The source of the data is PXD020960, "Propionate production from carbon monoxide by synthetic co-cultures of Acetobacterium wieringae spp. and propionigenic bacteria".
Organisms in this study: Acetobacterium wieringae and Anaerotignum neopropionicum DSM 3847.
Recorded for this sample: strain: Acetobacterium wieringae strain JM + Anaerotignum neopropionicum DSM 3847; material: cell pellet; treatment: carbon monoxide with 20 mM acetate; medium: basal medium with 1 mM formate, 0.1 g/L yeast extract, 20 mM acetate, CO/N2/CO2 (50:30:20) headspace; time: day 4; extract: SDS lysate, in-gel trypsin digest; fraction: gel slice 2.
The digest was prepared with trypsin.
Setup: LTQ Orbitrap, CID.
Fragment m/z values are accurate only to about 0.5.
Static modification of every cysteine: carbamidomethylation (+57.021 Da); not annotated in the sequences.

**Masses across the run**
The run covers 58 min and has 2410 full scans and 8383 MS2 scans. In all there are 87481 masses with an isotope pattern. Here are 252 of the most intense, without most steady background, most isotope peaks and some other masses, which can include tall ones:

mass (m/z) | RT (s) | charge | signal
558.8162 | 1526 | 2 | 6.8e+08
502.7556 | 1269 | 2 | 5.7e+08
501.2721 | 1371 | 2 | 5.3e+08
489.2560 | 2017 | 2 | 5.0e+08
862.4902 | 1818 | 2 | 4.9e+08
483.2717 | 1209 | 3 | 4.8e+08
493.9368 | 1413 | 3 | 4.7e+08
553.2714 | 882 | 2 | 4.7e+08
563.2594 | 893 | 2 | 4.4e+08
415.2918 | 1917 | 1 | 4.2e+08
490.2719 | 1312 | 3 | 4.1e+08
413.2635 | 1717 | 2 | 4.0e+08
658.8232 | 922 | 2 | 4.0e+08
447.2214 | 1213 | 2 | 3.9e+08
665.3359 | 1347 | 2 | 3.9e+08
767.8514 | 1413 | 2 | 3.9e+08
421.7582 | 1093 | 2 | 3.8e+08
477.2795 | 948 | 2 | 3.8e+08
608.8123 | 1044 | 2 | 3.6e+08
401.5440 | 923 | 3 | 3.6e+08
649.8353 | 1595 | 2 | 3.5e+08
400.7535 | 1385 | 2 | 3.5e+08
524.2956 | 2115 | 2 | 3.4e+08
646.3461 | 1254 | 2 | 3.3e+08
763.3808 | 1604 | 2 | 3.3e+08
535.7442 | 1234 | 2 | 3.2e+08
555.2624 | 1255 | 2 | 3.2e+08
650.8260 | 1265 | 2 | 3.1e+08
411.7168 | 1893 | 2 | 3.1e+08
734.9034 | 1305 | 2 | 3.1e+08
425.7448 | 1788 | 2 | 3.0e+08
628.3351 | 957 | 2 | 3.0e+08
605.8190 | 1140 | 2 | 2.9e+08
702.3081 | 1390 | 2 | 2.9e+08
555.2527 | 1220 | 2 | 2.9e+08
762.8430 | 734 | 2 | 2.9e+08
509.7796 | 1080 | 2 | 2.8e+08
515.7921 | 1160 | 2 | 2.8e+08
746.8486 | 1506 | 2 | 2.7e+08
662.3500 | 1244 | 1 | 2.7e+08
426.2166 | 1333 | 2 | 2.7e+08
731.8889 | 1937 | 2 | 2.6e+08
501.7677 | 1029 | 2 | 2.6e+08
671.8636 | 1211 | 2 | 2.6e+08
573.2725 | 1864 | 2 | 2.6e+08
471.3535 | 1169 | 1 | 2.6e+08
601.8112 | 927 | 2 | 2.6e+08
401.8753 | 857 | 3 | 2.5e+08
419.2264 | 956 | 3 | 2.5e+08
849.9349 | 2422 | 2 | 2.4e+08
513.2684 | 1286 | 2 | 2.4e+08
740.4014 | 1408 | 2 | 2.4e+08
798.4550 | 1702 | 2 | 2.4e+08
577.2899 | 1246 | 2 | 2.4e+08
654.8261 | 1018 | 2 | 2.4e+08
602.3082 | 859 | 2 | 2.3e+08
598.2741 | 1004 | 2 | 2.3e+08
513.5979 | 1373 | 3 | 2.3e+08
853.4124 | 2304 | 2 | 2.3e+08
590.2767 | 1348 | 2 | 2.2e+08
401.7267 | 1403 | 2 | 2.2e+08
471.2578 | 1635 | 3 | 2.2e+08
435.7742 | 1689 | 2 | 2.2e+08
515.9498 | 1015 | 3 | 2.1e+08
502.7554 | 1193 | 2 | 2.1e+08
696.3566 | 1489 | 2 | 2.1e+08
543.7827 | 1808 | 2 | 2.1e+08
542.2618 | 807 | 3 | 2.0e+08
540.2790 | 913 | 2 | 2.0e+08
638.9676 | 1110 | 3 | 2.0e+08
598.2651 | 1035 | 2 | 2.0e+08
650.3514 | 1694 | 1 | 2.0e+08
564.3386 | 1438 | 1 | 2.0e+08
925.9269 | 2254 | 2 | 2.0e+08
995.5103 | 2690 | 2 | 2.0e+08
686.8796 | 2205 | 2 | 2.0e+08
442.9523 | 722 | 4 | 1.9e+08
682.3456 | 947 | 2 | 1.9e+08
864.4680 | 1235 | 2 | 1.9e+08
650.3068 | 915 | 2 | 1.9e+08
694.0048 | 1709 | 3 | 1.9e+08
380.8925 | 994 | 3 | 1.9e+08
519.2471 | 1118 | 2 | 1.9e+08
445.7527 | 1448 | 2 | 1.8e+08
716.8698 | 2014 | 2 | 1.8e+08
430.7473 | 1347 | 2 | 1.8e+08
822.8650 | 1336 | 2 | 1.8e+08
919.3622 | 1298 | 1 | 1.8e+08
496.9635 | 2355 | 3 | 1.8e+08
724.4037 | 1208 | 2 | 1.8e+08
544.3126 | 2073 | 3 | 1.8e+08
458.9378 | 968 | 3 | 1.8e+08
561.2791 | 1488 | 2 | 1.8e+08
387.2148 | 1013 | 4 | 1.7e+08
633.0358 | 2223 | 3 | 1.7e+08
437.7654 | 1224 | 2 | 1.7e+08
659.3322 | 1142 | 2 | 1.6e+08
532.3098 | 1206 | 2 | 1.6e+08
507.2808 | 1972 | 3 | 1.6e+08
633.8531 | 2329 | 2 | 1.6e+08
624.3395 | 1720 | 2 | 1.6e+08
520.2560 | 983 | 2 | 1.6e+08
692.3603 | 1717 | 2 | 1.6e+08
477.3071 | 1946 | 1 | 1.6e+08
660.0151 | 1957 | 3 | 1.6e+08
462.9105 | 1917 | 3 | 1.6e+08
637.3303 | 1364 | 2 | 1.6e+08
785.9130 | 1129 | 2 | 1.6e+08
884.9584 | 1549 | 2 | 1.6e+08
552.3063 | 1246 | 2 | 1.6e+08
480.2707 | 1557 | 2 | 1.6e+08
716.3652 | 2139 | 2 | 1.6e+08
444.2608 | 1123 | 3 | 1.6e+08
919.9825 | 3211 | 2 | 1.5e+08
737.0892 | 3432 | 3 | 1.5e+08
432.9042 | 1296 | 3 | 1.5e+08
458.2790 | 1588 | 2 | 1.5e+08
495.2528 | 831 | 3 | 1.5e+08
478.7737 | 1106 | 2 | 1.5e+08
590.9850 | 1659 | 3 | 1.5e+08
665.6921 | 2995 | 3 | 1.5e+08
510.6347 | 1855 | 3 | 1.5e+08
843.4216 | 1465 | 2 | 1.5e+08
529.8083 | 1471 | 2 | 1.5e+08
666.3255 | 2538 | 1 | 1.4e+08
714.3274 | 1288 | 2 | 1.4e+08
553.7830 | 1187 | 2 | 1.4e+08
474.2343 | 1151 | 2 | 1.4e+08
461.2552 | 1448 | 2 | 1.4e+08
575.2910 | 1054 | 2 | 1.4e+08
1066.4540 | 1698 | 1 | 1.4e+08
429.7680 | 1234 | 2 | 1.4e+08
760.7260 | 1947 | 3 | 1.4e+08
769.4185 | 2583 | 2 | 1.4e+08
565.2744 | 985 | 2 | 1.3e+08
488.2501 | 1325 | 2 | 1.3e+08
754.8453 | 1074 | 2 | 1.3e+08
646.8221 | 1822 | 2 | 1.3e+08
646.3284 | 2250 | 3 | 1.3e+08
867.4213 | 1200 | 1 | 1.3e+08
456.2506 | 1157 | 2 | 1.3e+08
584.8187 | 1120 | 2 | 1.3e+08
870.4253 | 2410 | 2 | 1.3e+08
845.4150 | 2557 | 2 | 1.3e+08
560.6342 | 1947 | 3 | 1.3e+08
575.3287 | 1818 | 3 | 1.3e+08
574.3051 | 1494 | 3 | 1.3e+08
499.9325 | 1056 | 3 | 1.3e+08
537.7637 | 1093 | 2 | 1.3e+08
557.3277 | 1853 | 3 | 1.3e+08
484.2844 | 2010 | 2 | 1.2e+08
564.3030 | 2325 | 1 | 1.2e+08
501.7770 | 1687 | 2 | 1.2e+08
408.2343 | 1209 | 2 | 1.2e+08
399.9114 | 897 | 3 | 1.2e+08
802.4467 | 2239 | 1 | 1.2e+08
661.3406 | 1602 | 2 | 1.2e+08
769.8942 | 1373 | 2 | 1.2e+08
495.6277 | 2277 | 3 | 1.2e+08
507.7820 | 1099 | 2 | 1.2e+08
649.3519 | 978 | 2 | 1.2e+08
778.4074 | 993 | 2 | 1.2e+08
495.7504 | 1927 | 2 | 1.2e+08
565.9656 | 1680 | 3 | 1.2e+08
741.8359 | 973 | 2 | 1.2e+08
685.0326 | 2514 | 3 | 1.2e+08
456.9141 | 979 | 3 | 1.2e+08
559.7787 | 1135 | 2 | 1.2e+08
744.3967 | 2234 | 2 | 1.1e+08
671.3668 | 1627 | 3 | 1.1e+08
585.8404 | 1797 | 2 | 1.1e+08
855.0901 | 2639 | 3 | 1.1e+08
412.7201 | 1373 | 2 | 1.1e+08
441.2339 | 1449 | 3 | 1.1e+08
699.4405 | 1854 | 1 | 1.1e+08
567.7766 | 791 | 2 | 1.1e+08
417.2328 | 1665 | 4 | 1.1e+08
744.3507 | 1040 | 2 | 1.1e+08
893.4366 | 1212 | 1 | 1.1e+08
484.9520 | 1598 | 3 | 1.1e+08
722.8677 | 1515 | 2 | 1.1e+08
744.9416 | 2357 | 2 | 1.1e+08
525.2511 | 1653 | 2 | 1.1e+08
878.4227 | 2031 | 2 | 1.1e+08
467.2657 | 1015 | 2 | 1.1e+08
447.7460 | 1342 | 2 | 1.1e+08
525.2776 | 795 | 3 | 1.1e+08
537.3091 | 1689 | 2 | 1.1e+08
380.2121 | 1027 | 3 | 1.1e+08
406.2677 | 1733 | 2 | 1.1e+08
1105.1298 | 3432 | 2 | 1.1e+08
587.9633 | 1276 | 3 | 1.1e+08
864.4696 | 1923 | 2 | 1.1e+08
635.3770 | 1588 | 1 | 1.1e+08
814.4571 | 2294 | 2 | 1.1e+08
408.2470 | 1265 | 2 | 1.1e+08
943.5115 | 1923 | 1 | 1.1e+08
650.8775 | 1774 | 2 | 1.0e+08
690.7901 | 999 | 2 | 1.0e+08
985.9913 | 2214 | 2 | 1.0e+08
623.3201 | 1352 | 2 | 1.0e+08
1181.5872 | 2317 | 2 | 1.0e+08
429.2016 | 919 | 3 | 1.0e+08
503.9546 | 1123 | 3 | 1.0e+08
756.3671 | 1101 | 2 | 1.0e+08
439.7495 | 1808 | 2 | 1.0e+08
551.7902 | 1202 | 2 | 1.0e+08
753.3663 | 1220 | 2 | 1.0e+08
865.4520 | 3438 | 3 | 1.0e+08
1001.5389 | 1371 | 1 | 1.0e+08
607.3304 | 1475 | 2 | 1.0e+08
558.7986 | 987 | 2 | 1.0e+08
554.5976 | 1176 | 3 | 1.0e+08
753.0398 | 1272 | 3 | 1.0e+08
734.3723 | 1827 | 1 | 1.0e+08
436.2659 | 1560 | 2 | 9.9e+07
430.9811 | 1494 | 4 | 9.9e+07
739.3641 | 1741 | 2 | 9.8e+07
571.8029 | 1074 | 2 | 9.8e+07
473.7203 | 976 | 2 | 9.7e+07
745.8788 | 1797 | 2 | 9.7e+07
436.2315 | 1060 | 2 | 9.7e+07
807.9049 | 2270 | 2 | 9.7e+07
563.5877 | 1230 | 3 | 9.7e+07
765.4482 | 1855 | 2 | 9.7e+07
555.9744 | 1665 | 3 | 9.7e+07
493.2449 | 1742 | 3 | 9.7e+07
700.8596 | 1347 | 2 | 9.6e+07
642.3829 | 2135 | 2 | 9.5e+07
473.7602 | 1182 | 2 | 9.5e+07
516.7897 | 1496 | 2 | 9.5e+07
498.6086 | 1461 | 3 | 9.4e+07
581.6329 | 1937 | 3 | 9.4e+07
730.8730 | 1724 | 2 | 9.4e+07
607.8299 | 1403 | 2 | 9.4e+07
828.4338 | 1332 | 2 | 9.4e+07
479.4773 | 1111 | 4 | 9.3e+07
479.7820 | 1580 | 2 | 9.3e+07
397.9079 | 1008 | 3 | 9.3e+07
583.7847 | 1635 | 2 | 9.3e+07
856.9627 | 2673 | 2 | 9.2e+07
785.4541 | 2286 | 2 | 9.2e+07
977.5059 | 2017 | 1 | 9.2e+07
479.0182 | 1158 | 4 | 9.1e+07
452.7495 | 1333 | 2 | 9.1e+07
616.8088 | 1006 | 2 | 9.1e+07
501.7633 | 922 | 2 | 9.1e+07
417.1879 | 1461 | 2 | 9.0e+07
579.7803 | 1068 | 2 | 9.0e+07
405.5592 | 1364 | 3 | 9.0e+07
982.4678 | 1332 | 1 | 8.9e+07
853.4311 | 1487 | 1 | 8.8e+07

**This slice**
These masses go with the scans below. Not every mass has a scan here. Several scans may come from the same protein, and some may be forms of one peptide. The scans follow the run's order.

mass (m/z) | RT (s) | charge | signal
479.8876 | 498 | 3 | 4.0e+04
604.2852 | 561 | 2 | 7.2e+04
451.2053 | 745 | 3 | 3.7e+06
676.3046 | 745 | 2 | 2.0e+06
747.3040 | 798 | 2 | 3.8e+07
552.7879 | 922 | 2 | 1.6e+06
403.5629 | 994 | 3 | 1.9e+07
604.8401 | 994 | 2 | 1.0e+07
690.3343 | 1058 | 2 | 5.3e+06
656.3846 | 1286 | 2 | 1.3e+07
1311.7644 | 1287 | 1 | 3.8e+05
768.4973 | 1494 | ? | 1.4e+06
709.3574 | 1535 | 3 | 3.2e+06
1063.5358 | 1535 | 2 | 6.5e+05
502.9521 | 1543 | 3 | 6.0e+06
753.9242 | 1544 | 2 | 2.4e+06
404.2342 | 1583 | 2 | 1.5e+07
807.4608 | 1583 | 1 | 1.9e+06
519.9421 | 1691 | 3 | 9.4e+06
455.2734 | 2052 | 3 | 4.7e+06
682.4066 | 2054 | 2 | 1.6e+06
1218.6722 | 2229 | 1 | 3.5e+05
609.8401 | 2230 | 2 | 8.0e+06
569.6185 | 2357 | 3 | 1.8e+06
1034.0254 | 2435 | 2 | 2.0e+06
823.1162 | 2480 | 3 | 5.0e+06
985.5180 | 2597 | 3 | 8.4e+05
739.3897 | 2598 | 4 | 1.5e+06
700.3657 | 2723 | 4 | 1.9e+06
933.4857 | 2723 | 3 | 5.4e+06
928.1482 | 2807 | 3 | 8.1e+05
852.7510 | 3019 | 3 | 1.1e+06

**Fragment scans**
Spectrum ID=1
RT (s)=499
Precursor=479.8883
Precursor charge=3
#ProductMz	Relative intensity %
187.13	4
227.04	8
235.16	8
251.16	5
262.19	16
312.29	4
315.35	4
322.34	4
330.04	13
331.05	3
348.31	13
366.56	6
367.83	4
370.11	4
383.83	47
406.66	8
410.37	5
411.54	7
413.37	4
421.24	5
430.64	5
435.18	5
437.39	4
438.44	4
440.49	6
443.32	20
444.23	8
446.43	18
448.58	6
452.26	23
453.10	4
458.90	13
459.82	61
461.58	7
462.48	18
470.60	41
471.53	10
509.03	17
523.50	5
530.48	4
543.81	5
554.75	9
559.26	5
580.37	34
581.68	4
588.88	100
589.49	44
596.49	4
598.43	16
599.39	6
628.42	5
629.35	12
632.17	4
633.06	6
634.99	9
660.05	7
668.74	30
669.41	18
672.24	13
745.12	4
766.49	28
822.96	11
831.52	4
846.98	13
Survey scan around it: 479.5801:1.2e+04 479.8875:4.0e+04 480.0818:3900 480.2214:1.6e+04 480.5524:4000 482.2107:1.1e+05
Likeliest peptide: TCCLHPANATHR, 99%
Marked peaks: y2 312.29; y3 413.37; y5 598.43; y6 669.41; y7 766.49; y7++ 383.83; y8++ 452.26; y9++ 509.03; y10++ 588.88; y11++ 668.74; y11+++ 446.43; b2 262.19; b5 672.24; y8-H2O++ 443.32; y5 13C 599.39

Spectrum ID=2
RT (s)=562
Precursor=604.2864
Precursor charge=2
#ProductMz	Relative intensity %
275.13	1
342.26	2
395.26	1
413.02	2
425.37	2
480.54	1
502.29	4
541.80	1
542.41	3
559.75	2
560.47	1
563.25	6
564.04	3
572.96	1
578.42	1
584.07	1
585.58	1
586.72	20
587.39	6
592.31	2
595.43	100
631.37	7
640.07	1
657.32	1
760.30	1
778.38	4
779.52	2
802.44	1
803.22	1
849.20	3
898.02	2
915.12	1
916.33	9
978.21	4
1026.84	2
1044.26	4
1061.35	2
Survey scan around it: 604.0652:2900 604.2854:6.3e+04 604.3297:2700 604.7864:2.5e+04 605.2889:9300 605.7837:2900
Likeliest peptide: QTEAM(ox)ENLQK, 99%
Marked peaks: y4 502.29; y5 631.37; y6 778.38; y7 849.20; y8 978.21; b8-NH3 916.33; b9-NH3 1044.26; precursor-H2O++ 595.43; y6 13C 779.52

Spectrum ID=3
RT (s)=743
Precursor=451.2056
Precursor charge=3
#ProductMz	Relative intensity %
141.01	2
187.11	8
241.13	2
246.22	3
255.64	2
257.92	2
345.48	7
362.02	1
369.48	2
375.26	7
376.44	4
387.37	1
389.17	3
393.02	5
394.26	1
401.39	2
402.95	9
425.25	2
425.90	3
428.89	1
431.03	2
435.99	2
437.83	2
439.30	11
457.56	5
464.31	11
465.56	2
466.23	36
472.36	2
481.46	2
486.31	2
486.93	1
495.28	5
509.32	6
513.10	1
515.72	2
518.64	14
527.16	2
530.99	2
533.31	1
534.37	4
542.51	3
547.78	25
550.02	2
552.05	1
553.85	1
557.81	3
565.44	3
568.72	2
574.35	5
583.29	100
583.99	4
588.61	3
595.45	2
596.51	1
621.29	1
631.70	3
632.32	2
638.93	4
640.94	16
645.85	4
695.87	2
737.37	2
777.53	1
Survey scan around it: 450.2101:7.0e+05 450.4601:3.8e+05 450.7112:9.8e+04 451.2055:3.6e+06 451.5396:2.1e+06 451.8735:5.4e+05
Likeliest peptide: ADAYGHGDGYVAR, 99%
Marked peaks: y2 246.22; y5 565.44; y7 737.37; y9++ 466.23; y10++ 547.78; y11++ 583.29; y12++ 640.94; b2 187.11

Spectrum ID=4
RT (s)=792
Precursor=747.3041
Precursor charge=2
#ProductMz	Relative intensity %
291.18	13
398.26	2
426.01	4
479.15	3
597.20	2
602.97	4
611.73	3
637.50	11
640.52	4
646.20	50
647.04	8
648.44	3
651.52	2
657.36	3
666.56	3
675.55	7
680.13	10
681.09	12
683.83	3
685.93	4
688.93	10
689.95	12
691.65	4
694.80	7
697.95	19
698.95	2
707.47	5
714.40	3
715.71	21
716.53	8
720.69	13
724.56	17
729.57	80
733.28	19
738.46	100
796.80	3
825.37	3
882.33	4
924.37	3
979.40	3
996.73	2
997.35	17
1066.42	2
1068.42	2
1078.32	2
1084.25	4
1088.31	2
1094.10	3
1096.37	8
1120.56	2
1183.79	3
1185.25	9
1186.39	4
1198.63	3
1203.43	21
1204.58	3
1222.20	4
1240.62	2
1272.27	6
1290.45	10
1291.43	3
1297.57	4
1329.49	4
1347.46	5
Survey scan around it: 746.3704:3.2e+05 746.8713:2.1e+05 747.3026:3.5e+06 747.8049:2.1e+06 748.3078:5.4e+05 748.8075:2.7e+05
Likeliest peptide: unidentified

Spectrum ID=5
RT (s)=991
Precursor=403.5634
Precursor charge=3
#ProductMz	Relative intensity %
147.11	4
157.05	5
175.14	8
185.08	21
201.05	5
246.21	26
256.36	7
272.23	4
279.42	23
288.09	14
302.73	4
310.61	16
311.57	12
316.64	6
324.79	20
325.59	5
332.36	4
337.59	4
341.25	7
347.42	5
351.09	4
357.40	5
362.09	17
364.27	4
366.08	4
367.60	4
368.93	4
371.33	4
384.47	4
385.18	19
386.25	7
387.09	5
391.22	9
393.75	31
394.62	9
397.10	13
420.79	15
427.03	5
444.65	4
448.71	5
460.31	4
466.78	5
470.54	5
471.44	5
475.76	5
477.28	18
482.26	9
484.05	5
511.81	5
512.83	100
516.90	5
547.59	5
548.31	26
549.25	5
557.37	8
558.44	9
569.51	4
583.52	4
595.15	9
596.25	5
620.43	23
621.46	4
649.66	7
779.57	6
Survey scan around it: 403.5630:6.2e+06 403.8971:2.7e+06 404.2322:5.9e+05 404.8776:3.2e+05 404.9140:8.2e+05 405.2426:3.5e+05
Likeliest peptide: LAAIATHVADAR, 99%
Marked peaks: y1 175.14; y2 246.21; y7++ 385.18; y8++ 420.79; y9++ 477.28; y10++ 512.83; y11++ 548.31; b2 185.08; b10++ 482.26

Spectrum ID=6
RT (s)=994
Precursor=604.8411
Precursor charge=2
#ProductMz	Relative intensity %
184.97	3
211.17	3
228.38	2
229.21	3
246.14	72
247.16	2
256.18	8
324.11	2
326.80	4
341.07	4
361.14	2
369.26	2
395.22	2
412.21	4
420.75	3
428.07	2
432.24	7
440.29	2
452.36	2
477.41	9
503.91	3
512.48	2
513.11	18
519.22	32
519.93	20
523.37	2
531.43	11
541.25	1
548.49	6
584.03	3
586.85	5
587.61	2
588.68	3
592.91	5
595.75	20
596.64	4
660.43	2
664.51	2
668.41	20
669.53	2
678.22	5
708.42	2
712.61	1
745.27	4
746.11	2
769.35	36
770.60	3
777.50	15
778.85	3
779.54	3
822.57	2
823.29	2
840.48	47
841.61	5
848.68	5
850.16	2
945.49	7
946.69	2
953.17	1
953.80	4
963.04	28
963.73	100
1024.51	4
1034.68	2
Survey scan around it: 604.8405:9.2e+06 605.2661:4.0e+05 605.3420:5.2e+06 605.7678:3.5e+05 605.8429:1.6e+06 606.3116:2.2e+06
Same neutral mass as scan 5, at another charge and at about the same time. Shared peaks include that scan's y2, y8++, y9++ and y11++.
Likeliest peptide: LAAIATHVADAR, 99%
Marked peaks: y2 246.14; y3 361.14; y4 432.24; y5 531.43; y6 668.41; y7 769.35; y8 840.48; y8++ 420.75; y9++ 477.41; y10 1024.51; y11++ 548.49; b3 256.18; b4 369.26; b7 678.22; b8 777.50; b9 848.68; b10 963.73; b11 1034.68; y2-NH3 229.21; y8-H2O 822.57; b6-H2O 523.37; b10-H2O 945.49; y10++ or y5-H2O 513.11; precursor-H2O++ 595.75; y6 13C 669.53; y8 13C 841.61

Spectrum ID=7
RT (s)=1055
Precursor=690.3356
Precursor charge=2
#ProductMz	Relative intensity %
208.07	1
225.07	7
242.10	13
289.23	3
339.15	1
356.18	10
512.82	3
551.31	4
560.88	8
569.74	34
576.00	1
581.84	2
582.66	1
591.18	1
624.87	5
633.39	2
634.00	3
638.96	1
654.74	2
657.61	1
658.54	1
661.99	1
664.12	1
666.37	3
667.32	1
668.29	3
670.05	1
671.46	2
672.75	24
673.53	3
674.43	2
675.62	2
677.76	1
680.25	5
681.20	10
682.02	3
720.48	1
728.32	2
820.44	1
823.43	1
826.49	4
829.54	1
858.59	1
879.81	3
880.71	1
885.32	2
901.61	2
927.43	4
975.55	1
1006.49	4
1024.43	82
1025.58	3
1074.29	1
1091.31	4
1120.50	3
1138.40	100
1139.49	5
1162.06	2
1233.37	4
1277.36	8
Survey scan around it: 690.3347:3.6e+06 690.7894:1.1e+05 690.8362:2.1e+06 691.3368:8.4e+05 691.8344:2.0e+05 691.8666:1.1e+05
Likeliest peptide: LQNPTCDYVAAK, 99%
Marked peaks: y3 289.23; y5 551.31; y6 666.37; y7 826.49; y8 927.43; y9 1024.43; y9++ 512.82; y10 1138.40; y10++ 569.74; y11++ 634.00; b2 242.10; b3 356.18; b9 1091.31; b11 1233.37; y9-H2O 1006.49; y10-H2O 1120.50; y10-H2O++ 560.88; y11-H2O++ 624.87; b2-NH3 225.07; precursor-H2O++ 681.20; y6 13C 667.32; y9 13C 1025.58; y10 13C 1139.49

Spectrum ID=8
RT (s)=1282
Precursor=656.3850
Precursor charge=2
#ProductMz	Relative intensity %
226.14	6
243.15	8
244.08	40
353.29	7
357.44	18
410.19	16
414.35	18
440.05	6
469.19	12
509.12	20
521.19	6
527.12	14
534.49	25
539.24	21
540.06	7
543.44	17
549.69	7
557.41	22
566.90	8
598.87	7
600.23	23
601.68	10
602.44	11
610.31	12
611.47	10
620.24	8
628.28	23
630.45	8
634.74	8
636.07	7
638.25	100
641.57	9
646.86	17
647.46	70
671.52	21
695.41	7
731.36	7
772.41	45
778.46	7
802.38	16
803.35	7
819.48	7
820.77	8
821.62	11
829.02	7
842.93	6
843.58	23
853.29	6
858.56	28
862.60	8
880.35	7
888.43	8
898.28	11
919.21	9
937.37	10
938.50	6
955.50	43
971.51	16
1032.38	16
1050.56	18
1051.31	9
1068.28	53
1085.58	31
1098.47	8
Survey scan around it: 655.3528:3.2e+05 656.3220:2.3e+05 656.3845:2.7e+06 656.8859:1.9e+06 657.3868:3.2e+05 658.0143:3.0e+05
Likeliest peptide: IINQATASVGLPK, 99%
Marked peaks: y2 244.08; y3 357.44; y4 414.35; y6 600.23; y7 671.52; y8 772.41; y9 843.58; y10 971.51; y11 1085.58; y11++ 543.44; b4 469.19; b9 898.28; b10 955.50; y2-H2O 226.14; b7-NH3 695.41; b9-H2O 880.35; b10-H2O 937.37; b11-H2O 1050.56; precursor-H2O++ 647.46

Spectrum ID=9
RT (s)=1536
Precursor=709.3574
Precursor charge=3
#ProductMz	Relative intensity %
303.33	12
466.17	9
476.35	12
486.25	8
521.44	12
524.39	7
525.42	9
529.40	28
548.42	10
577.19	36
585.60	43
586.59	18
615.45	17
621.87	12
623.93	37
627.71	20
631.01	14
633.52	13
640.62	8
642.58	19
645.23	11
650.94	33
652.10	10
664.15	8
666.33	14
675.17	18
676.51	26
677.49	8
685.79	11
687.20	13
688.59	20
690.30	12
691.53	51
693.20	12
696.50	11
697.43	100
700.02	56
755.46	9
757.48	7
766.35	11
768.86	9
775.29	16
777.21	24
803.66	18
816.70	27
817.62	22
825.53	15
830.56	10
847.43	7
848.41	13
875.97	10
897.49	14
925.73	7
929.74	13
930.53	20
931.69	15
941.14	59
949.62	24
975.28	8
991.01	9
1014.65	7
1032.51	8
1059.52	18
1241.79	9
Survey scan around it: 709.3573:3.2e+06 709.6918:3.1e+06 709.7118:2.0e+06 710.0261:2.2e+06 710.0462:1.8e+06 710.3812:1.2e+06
Likeliest peptide: EKIDFTIQDSTATVTNTNK, 99%
Marked peaks: y4 476.35; y5 577.19; y6 676.51; y8 848.41; y9 949.62; y12++ 640.62; b4 486.25; b5 633.52; b7 847.43; b14++ 775.29; y6 13C 677.49

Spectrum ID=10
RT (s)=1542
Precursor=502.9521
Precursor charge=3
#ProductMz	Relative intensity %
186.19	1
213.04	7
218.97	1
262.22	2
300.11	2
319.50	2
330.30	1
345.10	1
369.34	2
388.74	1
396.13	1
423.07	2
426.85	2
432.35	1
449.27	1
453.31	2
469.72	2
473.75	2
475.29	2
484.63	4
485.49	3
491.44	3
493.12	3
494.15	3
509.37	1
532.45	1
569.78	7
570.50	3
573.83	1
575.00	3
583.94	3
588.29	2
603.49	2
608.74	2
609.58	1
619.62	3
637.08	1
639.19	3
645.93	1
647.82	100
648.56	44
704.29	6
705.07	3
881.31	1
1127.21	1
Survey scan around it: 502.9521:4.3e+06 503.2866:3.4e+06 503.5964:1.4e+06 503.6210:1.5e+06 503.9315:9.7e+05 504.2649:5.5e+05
Likeliest peptide: VIGVVDHVLHQYK, 98%
Marked peaks: y9++ 569.78; y10++ 619.62; y11++ 647.82; y12++ 704.29; b2 213.04

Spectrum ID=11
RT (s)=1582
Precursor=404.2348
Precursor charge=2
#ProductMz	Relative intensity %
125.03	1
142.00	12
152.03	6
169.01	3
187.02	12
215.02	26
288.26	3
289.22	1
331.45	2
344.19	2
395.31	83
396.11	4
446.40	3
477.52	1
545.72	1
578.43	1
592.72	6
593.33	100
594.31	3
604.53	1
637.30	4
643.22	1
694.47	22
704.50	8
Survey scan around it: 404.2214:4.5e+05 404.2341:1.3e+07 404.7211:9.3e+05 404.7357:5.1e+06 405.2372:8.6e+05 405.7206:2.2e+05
Likeliest peptide: LTFDIAK, 95%
Marked peaks: y4 446.40; y5 593.33; y6 694.47; y5-H2O++ 288.26; a2 187.02; b2 or y4-H2O++ 215.02; precursor-H2O++ 395.31; y5 13C 594.31

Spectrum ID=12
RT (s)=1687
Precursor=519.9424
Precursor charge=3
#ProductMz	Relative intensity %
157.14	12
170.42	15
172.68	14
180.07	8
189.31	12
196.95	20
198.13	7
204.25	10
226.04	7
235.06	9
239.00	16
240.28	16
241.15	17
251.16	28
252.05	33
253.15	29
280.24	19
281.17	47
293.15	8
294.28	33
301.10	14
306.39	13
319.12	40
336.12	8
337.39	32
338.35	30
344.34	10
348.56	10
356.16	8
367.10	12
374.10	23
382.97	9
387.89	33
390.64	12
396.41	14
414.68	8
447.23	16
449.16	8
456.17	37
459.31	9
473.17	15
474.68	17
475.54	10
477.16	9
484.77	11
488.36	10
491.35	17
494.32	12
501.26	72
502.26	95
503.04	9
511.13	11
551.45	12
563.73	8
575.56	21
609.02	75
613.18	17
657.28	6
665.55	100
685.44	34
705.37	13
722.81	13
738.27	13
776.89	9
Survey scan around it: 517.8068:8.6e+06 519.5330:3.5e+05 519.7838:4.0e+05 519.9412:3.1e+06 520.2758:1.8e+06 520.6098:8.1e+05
Likeliest peptide: no peptide assigned

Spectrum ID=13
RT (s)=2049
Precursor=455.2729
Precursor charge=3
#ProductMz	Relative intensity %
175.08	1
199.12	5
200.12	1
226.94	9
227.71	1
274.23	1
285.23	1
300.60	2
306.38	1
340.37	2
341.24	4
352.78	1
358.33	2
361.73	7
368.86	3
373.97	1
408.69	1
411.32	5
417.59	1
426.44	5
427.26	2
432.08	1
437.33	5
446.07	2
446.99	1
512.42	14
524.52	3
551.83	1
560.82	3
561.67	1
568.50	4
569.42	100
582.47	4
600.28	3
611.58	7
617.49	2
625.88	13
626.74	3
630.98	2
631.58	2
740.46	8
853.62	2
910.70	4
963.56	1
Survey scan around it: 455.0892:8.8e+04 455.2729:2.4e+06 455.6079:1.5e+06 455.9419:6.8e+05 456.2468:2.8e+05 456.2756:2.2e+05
Likeliest peptide: LLNLGLESIHVR, 99%
Marked peaks: y3 411.32; y4 524.52; y5 611.58; y6 740.46; y8 910.70; y9++ 512.42; y10++ 569.42; y11++ 625.88; b3 341.24; y6-H2O++ 361.73; b4-NH3 437.33; a2 199.12; a4 426.44

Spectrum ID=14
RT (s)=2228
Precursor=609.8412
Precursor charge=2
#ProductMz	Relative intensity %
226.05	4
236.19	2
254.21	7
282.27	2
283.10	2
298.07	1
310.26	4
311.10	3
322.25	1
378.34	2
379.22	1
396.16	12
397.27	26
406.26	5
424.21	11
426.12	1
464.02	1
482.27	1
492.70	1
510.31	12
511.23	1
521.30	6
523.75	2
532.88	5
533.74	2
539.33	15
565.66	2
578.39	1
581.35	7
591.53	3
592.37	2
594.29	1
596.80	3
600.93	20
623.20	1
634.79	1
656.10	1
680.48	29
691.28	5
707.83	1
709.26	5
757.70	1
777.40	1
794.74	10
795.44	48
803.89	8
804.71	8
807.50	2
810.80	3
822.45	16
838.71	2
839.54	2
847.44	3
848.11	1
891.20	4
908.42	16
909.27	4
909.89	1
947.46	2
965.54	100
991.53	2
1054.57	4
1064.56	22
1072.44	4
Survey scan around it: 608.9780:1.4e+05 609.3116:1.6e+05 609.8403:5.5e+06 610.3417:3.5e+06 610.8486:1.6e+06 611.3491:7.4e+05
Likeliest peptide: GPVGLDGLLSYK, 99%
Marked peaks: y2 310.26; y3 397.27; y4 510.31; y6 680.48; y7 795.44; y8 908.42; y9 965.54; y10 1064.56; y10++ 532.88; y11++ 581.35; b3 254.21; b5 424.21; b6 539.33; b8 709.26; b9 822.45; b11 1072.44; y9-H2O 947.46; b3-H2O 236.19; b5-H2O 406.26; b6-H2O 521.30; b8-H2O 691.28; b11-H2O 1054.57; a3 226.05; a5 396.16; precursor-H2O++ 600.93; y4 13C 511.23; y8 13C 909.27

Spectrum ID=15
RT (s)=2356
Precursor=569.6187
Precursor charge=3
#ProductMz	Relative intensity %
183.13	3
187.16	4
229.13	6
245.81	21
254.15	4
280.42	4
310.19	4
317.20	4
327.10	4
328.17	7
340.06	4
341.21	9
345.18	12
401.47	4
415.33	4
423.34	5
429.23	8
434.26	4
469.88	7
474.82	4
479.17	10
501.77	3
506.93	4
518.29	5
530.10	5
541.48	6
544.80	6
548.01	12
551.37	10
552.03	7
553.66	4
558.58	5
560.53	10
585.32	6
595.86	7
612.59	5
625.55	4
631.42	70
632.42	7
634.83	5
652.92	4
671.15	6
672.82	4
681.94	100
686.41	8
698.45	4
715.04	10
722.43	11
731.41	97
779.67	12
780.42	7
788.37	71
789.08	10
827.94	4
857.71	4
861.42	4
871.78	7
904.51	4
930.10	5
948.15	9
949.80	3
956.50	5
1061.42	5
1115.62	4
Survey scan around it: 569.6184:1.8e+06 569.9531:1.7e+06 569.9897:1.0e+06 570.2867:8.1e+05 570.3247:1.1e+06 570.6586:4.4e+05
Likeliest peptide: MNVTEAISYIEATHK, 99%
Marked peaks: y7 861.42; y8 948.15; y9 1061.42; y11++ 631.42; y12++ 681.94; y13++ 731.41; y14++ 788.37; b2 245.81; b3 345.18; y13-H2O++ 722.43; y14-NH3++ or y14-H2O++ 779.67

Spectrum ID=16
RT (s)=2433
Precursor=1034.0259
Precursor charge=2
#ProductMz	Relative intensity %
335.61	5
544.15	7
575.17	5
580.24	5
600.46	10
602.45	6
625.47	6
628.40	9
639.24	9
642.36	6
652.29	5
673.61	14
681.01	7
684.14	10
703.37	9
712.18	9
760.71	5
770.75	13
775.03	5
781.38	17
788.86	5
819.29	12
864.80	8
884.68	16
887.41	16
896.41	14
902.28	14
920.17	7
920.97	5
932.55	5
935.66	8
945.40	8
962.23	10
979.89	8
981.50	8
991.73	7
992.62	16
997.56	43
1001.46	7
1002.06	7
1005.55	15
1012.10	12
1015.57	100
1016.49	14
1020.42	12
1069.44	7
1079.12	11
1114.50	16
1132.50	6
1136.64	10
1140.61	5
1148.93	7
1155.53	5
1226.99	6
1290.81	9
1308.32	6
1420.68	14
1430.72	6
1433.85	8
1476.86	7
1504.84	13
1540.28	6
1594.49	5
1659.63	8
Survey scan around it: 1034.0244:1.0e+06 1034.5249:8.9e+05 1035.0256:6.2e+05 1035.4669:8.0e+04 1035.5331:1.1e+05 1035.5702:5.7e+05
Likeliest peptide: TQYVAACNTLETLLVNEK, 70%
Marked peaks: y5 602.45; y8 945.40; y10++ 580.24; y12 1433.85; y13 1504.84; y11-H2O++ 628.40; a9 981.50

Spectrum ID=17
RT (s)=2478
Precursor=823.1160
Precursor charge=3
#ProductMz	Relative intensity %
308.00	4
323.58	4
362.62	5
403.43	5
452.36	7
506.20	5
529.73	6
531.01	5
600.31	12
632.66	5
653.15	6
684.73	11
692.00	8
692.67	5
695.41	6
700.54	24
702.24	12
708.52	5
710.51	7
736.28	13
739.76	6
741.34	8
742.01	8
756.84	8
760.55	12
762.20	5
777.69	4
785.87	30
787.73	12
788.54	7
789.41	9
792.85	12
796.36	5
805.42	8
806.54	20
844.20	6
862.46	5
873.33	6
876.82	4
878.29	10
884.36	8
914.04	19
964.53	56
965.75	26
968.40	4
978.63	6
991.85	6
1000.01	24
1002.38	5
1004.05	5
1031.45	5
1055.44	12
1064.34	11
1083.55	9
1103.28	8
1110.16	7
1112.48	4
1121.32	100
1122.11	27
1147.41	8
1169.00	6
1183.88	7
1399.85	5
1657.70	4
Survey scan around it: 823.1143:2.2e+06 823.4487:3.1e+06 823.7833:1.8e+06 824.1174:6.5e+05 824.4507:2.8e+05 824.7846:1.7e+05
Likeliest peptide: IINQATASVGLPKDWLQNLETR, 99%
Marked peaks: y6 760.55; y7 873.33; y11 1399.85; y11++ 700.54; y12++ 756.84; y15++ 878.29; y16++ 914.04; y17++ 964.53; y18++ 1000.01; y19++ 1064.34; y20++ 1121.32; b4-NH3 452.36; b7-NH3 695.41; y13++ or y21+++ 785.87; b15-NH3++ or b15-H2O++ 789.41; y19-H2O++ or y19-NH3++ 1055.44

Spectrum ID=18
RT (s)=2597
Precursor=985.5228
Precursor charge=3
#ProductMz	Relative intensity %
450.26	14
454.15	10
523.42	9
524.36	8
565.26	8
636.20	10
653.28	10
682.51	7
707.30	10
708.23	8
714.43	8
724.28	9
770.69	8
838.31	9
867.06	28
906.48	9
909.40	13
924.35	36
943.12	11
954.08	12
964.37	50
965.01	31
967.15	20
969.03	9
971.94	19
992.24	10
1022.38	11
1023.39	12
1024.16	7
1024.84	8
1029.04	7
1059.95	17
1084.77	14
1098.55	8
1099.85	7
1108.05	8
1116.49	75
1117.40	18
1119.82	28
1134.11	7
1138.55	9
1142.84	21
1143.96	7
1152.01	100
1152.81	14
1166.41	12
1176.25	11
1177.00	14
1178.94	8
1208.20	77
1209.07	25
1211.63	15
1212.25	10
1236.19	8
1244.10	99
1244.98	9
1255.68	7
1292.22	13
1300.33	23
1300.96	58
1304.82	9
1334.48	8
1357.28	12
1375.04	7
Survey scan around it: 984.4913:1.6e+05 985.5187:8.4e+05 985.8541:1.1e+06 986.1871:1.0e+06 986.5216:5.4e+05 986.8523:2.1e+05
Likeliest peptide: NAGLLAIANALEENKEALAAANQVDM(ox)KR, 99%
Marked peaks: y3 450.26; y4 565.26; y7 906.48; y10 1119.82; y15++ 838.31; y17++ 967.15; y20++ 1116.49; y21++ 1152.01; y22++ 1208.20; y23++ 1244.10; y24++ 1300.33; b19++ 954.08; b6-NH3 523.42

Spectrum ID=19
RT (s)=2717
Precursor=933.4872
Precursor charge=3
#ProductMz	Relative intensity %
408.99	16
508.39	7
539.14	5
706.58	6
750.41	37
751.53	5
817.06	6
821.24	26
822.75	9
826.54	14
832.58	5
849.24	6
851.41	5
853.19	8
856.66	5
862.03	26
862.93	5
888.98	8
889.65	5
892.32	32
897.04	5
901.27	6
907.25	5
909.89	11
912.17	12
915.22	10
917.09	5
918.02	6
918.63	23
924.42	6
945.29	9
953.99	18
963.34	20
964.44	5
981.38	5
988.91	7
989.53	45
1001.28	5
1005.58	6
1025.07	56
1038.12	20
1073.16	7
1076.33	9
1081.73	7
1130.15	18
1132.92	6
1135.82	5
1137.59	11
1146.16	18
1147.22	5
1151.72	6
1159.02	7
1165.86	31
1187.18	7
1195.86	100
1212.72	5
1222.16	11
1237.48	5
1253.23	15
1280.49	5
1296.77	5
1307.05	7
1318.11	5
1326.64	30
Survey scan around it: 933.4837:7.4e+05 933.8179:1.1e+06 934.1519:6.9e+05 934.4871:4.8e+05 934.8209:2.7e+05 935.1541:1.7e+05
Against scan 18, this peptide measures about 156.11 Da lighter. The peaks in common include that scan's b19++. Moved by the same mass, divided by the ion's charge: that scan's y4 to 408.99 (y3 here), y7 to 750.41 (y6 here), y10 to 963.34 (y9 here), y17++ to 888.98 (y16++ here), y20++ to 1038.12 (y19++ here).
Likeliest peptide: NAGLLAIANALEENKEALAAANQVDM(ox)K, 99%
Marked peaks: y3 408.99; y6 750.41; y7 821.24; y8 892.32; y9 963.34; y10 1076.33; y16++ 888.98; y19++ 1038.12; y21++ 1130.15; y22++ 1165.86; y23++ 1222.16; y25++ 1307.05; b12 1151.72; b13 1280.49; b16++ 826.54; b17++ 862.03; b18++ 918.63; b19++ 953.99; b20++ 989.53; b21++ 1025.07; b23++ 1146.16; b24++ 1195.86; b25++ 1253.23; b26++ 1326.64; b18-NH3++ or b18-H2O++ 909.89; b23-NH3++ or b23-H2O++ 1137.59; y6 13C 751.53; y9 13C 964.44

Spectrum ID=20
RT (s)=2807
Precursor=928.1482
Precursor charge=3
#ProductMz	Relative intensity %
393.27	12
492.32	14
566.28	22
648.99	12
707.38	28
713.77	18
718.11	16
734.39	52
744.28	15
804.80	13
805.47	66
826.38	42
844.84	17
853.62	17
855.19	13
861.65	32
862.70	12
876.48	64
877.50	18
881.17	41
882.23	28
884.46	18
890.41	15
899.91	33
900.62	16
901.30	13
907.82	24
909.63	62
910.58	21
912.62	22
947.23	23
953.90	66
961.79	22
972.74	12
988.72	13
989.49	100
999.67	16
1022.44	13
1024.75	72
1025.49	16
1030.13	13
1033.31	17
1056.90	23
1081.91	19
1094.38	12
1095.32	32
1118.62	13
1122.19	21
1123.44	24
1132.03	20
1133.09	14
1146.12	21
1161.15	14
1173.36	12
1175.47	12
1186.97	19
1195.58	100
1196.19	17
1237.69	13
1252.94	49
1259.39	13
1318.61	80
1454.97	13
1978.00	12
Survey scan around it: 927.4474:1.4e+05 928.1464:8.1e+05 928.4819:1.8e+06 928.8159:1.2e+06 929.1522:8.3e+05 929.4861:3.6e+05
Relative to scan 19, this peptide measures about 16.02 Da lighter. Recurring here: scan 19's b16++, b19++, b20++, b21++, b23++, b24++ and b25++. Shifted by that mass, divided by the ion's charge: that scan's b26++ to 1318.61, y3 to 393.27, y6 to 734.39, y7 to 805.47, y8 to 876.48.
Likeliest peptide: NAGLLAIANALEENKEALAAANQVDMK, 99%
Marked peaks: y3 393.27; y4 492.32; y6 734.39; y7 805.47; y8 876.48; y11++ 566.28; y16++ 881.17; y19++ 1030.13; y21++ 1122.19; y26+++ 890.41; b10 909.63; b16++ 826.38; b19++ 953.90; b20 1978.00; b20++ 989.49; b21++ 1024.75; b23++ 1146.12; b24++ 1195.58; b25++ 1252.94; b26++ 1318.61; b8-NH3 707.38; y8 13C 877.50; b10 13C 910.58

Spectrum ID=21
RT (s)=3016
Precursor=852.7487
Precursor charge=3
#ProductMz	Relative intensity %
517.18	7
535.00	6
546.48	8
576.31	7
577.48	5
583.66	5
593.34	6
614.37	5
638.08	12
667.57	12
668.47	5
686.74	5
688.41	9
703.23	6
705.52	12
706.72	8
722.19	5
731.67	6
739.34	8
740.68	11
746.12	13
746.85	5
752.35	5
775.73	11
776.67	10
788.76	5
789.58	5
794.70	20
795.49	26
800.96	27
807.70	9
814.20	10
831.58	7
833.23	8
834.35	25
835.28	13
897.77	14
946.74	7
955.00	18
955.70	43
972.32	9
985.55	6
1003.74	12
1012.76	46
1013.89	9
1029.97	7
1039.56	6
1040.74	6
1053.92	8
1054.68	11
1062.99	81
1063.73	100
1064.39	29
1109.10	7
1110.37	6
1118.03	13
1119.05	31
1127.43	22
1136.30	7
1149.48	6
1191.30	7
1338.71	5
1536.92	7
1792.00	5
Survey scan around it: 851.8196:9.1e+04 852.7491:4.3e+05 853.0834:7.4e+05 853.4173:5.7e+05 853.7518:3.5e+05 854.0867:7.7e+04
Likeliest peptide: VGFQTDDENFEESLKELIEVSK, 90%
Marked peaks: y6 688.41; y11++ 638.08; y13++ 775.73; y14++ 833.23; y15++ 897.77; y16++ 955.00; y17++ 1012.76; y18++ 1062.99; y19++ 1127.43; y20+++ 800.96; y17-H2O++ 1003.74; y19-H2O++ 1118.03; b13-H2O++ 740.68

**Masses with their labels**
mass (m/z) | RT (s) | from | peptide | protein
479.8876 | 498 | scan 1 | TCCLHPANATHR | Methionine gamma-lyase (A0A136WFP8)
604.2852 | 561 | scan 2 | QTEAM(ox)ENLQK | Methyl-accepting chemotaxis protein 4 (A0A136WIZ1)
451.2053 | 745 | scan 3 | ADAYGHGDGYVAR | alr
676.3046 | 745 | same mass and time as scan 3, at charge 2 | ADAYGHGDGYVAR | alr
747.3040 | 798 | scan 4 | no label | -
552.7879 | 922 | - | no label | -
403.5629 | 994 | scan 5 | LAAIATHVADAR | Methionine gamma-lyase (A0A136WFP8)
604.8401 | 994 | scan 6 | LAAIATHVADAR | Methionine gamma-lyase (A0A136WFP8)
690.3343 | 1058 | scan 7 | LQNPTCDYVAAK | Methionine gamma-lyase (A0A136WFP8)
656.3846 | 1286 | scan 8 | IINQATASVGLPK | proA
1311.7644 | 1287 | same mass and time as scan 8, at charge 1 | IINQATASVGLPK | proA
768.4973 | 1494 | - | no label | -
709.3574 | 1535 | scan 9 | EKIDFTIQDSTATVTNTNK | Methyl-accepting chemotaxis protein 4 (A0A136WIZ1)
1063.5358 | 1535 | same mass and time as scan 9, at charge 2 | EKIDFTIQDSTATVTNTNK | Methyl-accepting chemotaxis protein 4 (A0A136WIZ1)
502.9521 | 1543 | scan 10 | VIGVVDHVLHQYK | alr
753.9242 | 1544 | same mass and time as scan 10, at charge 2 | VIGVVDHVLHQYK | alr
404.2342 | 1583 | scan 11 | LTFDIAK | proA
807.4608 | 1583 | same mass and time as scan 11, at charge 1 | LTFDIAK | proA
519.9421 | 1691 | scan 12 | no label | -
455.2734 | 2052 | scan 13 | LLNLGLESIHVR | Methionine gamma-lyase (A0A136WFP8)
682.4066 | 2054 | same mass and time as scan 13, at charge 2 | LLNLGLESIHVR | Methionine gamma-lyase (A0A136WFP8)
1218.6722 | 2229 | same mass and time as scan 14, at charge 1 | GPVGLDGLLSYK | proA
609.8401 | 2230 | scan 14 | GPVGLDGLLSYK | proA
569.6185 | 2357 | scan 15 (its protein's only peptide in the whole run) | MNVTEAISYIEATHK | tetrahydrofolate synthase (A0A5D0WJB6) (rests on one peptide)
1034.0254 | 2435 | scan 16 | TQYVAACNTLETLLVNEK (uncertain) | proA, if the peptide is right
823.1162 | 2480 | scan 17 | IINQATASVGLPKDWLQNLETR | proA
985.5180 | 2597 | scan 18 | NAGLLAIANALEENKEALAAANQVDM(ox)KR | proA
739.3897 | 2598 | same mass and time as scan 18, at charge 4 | NAGLLAIANALEENKEALAAANQVDM(ox)KR | proA
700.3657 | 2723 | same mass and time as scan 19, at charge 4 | NAGLLAIANALEENKEALAAANQVDM(ox)K | proA
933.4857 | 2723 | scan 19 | NAGLLAIANALEENKEALAAANQVDM(ox)K | proA
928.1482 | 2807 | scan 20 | NAGLLAIANALEENKEALAAANQVDMK | proA
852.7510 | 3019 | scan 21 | VGFQTDDENFEESLKELIEVSK | alr

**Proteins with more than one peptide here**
- Scans 1, 5, 6, 7 and 13: 4 peptides of Methionine gamma-lyase (mdeA_1, A0A136WFP8, Anaerotignum neopropionicum). These scans cover residues 58-69, 284-295 and 365-388 of its 428 residues.
- Scans 2 and 9: 2 peptides of Methyl-accepting chemotaxis protein 4 (mcp4_1, A0A136WIZ1, Anaerotignum neopropionicum). These scans cover residues 299-327 of its 344 residues.
- Scans 3, 10 and 21: 3 peptides of Alanine racemase (alr, A0A136WFE8, Anaerotignum neopropionicum). These scans cover residues 39-51, 137-158 and 385-397 of its 397 residues.
- Scans 8, 11, 14, 17, 18, 19 and 20: 6 peptides of Gamma-glutamyl phosphate reductase (proA, A0A5D0WNM2). These scans cover residues 26-53, 67-73, 159-180 and 389-400 of its 431 residues. Scan 16 may belong here too.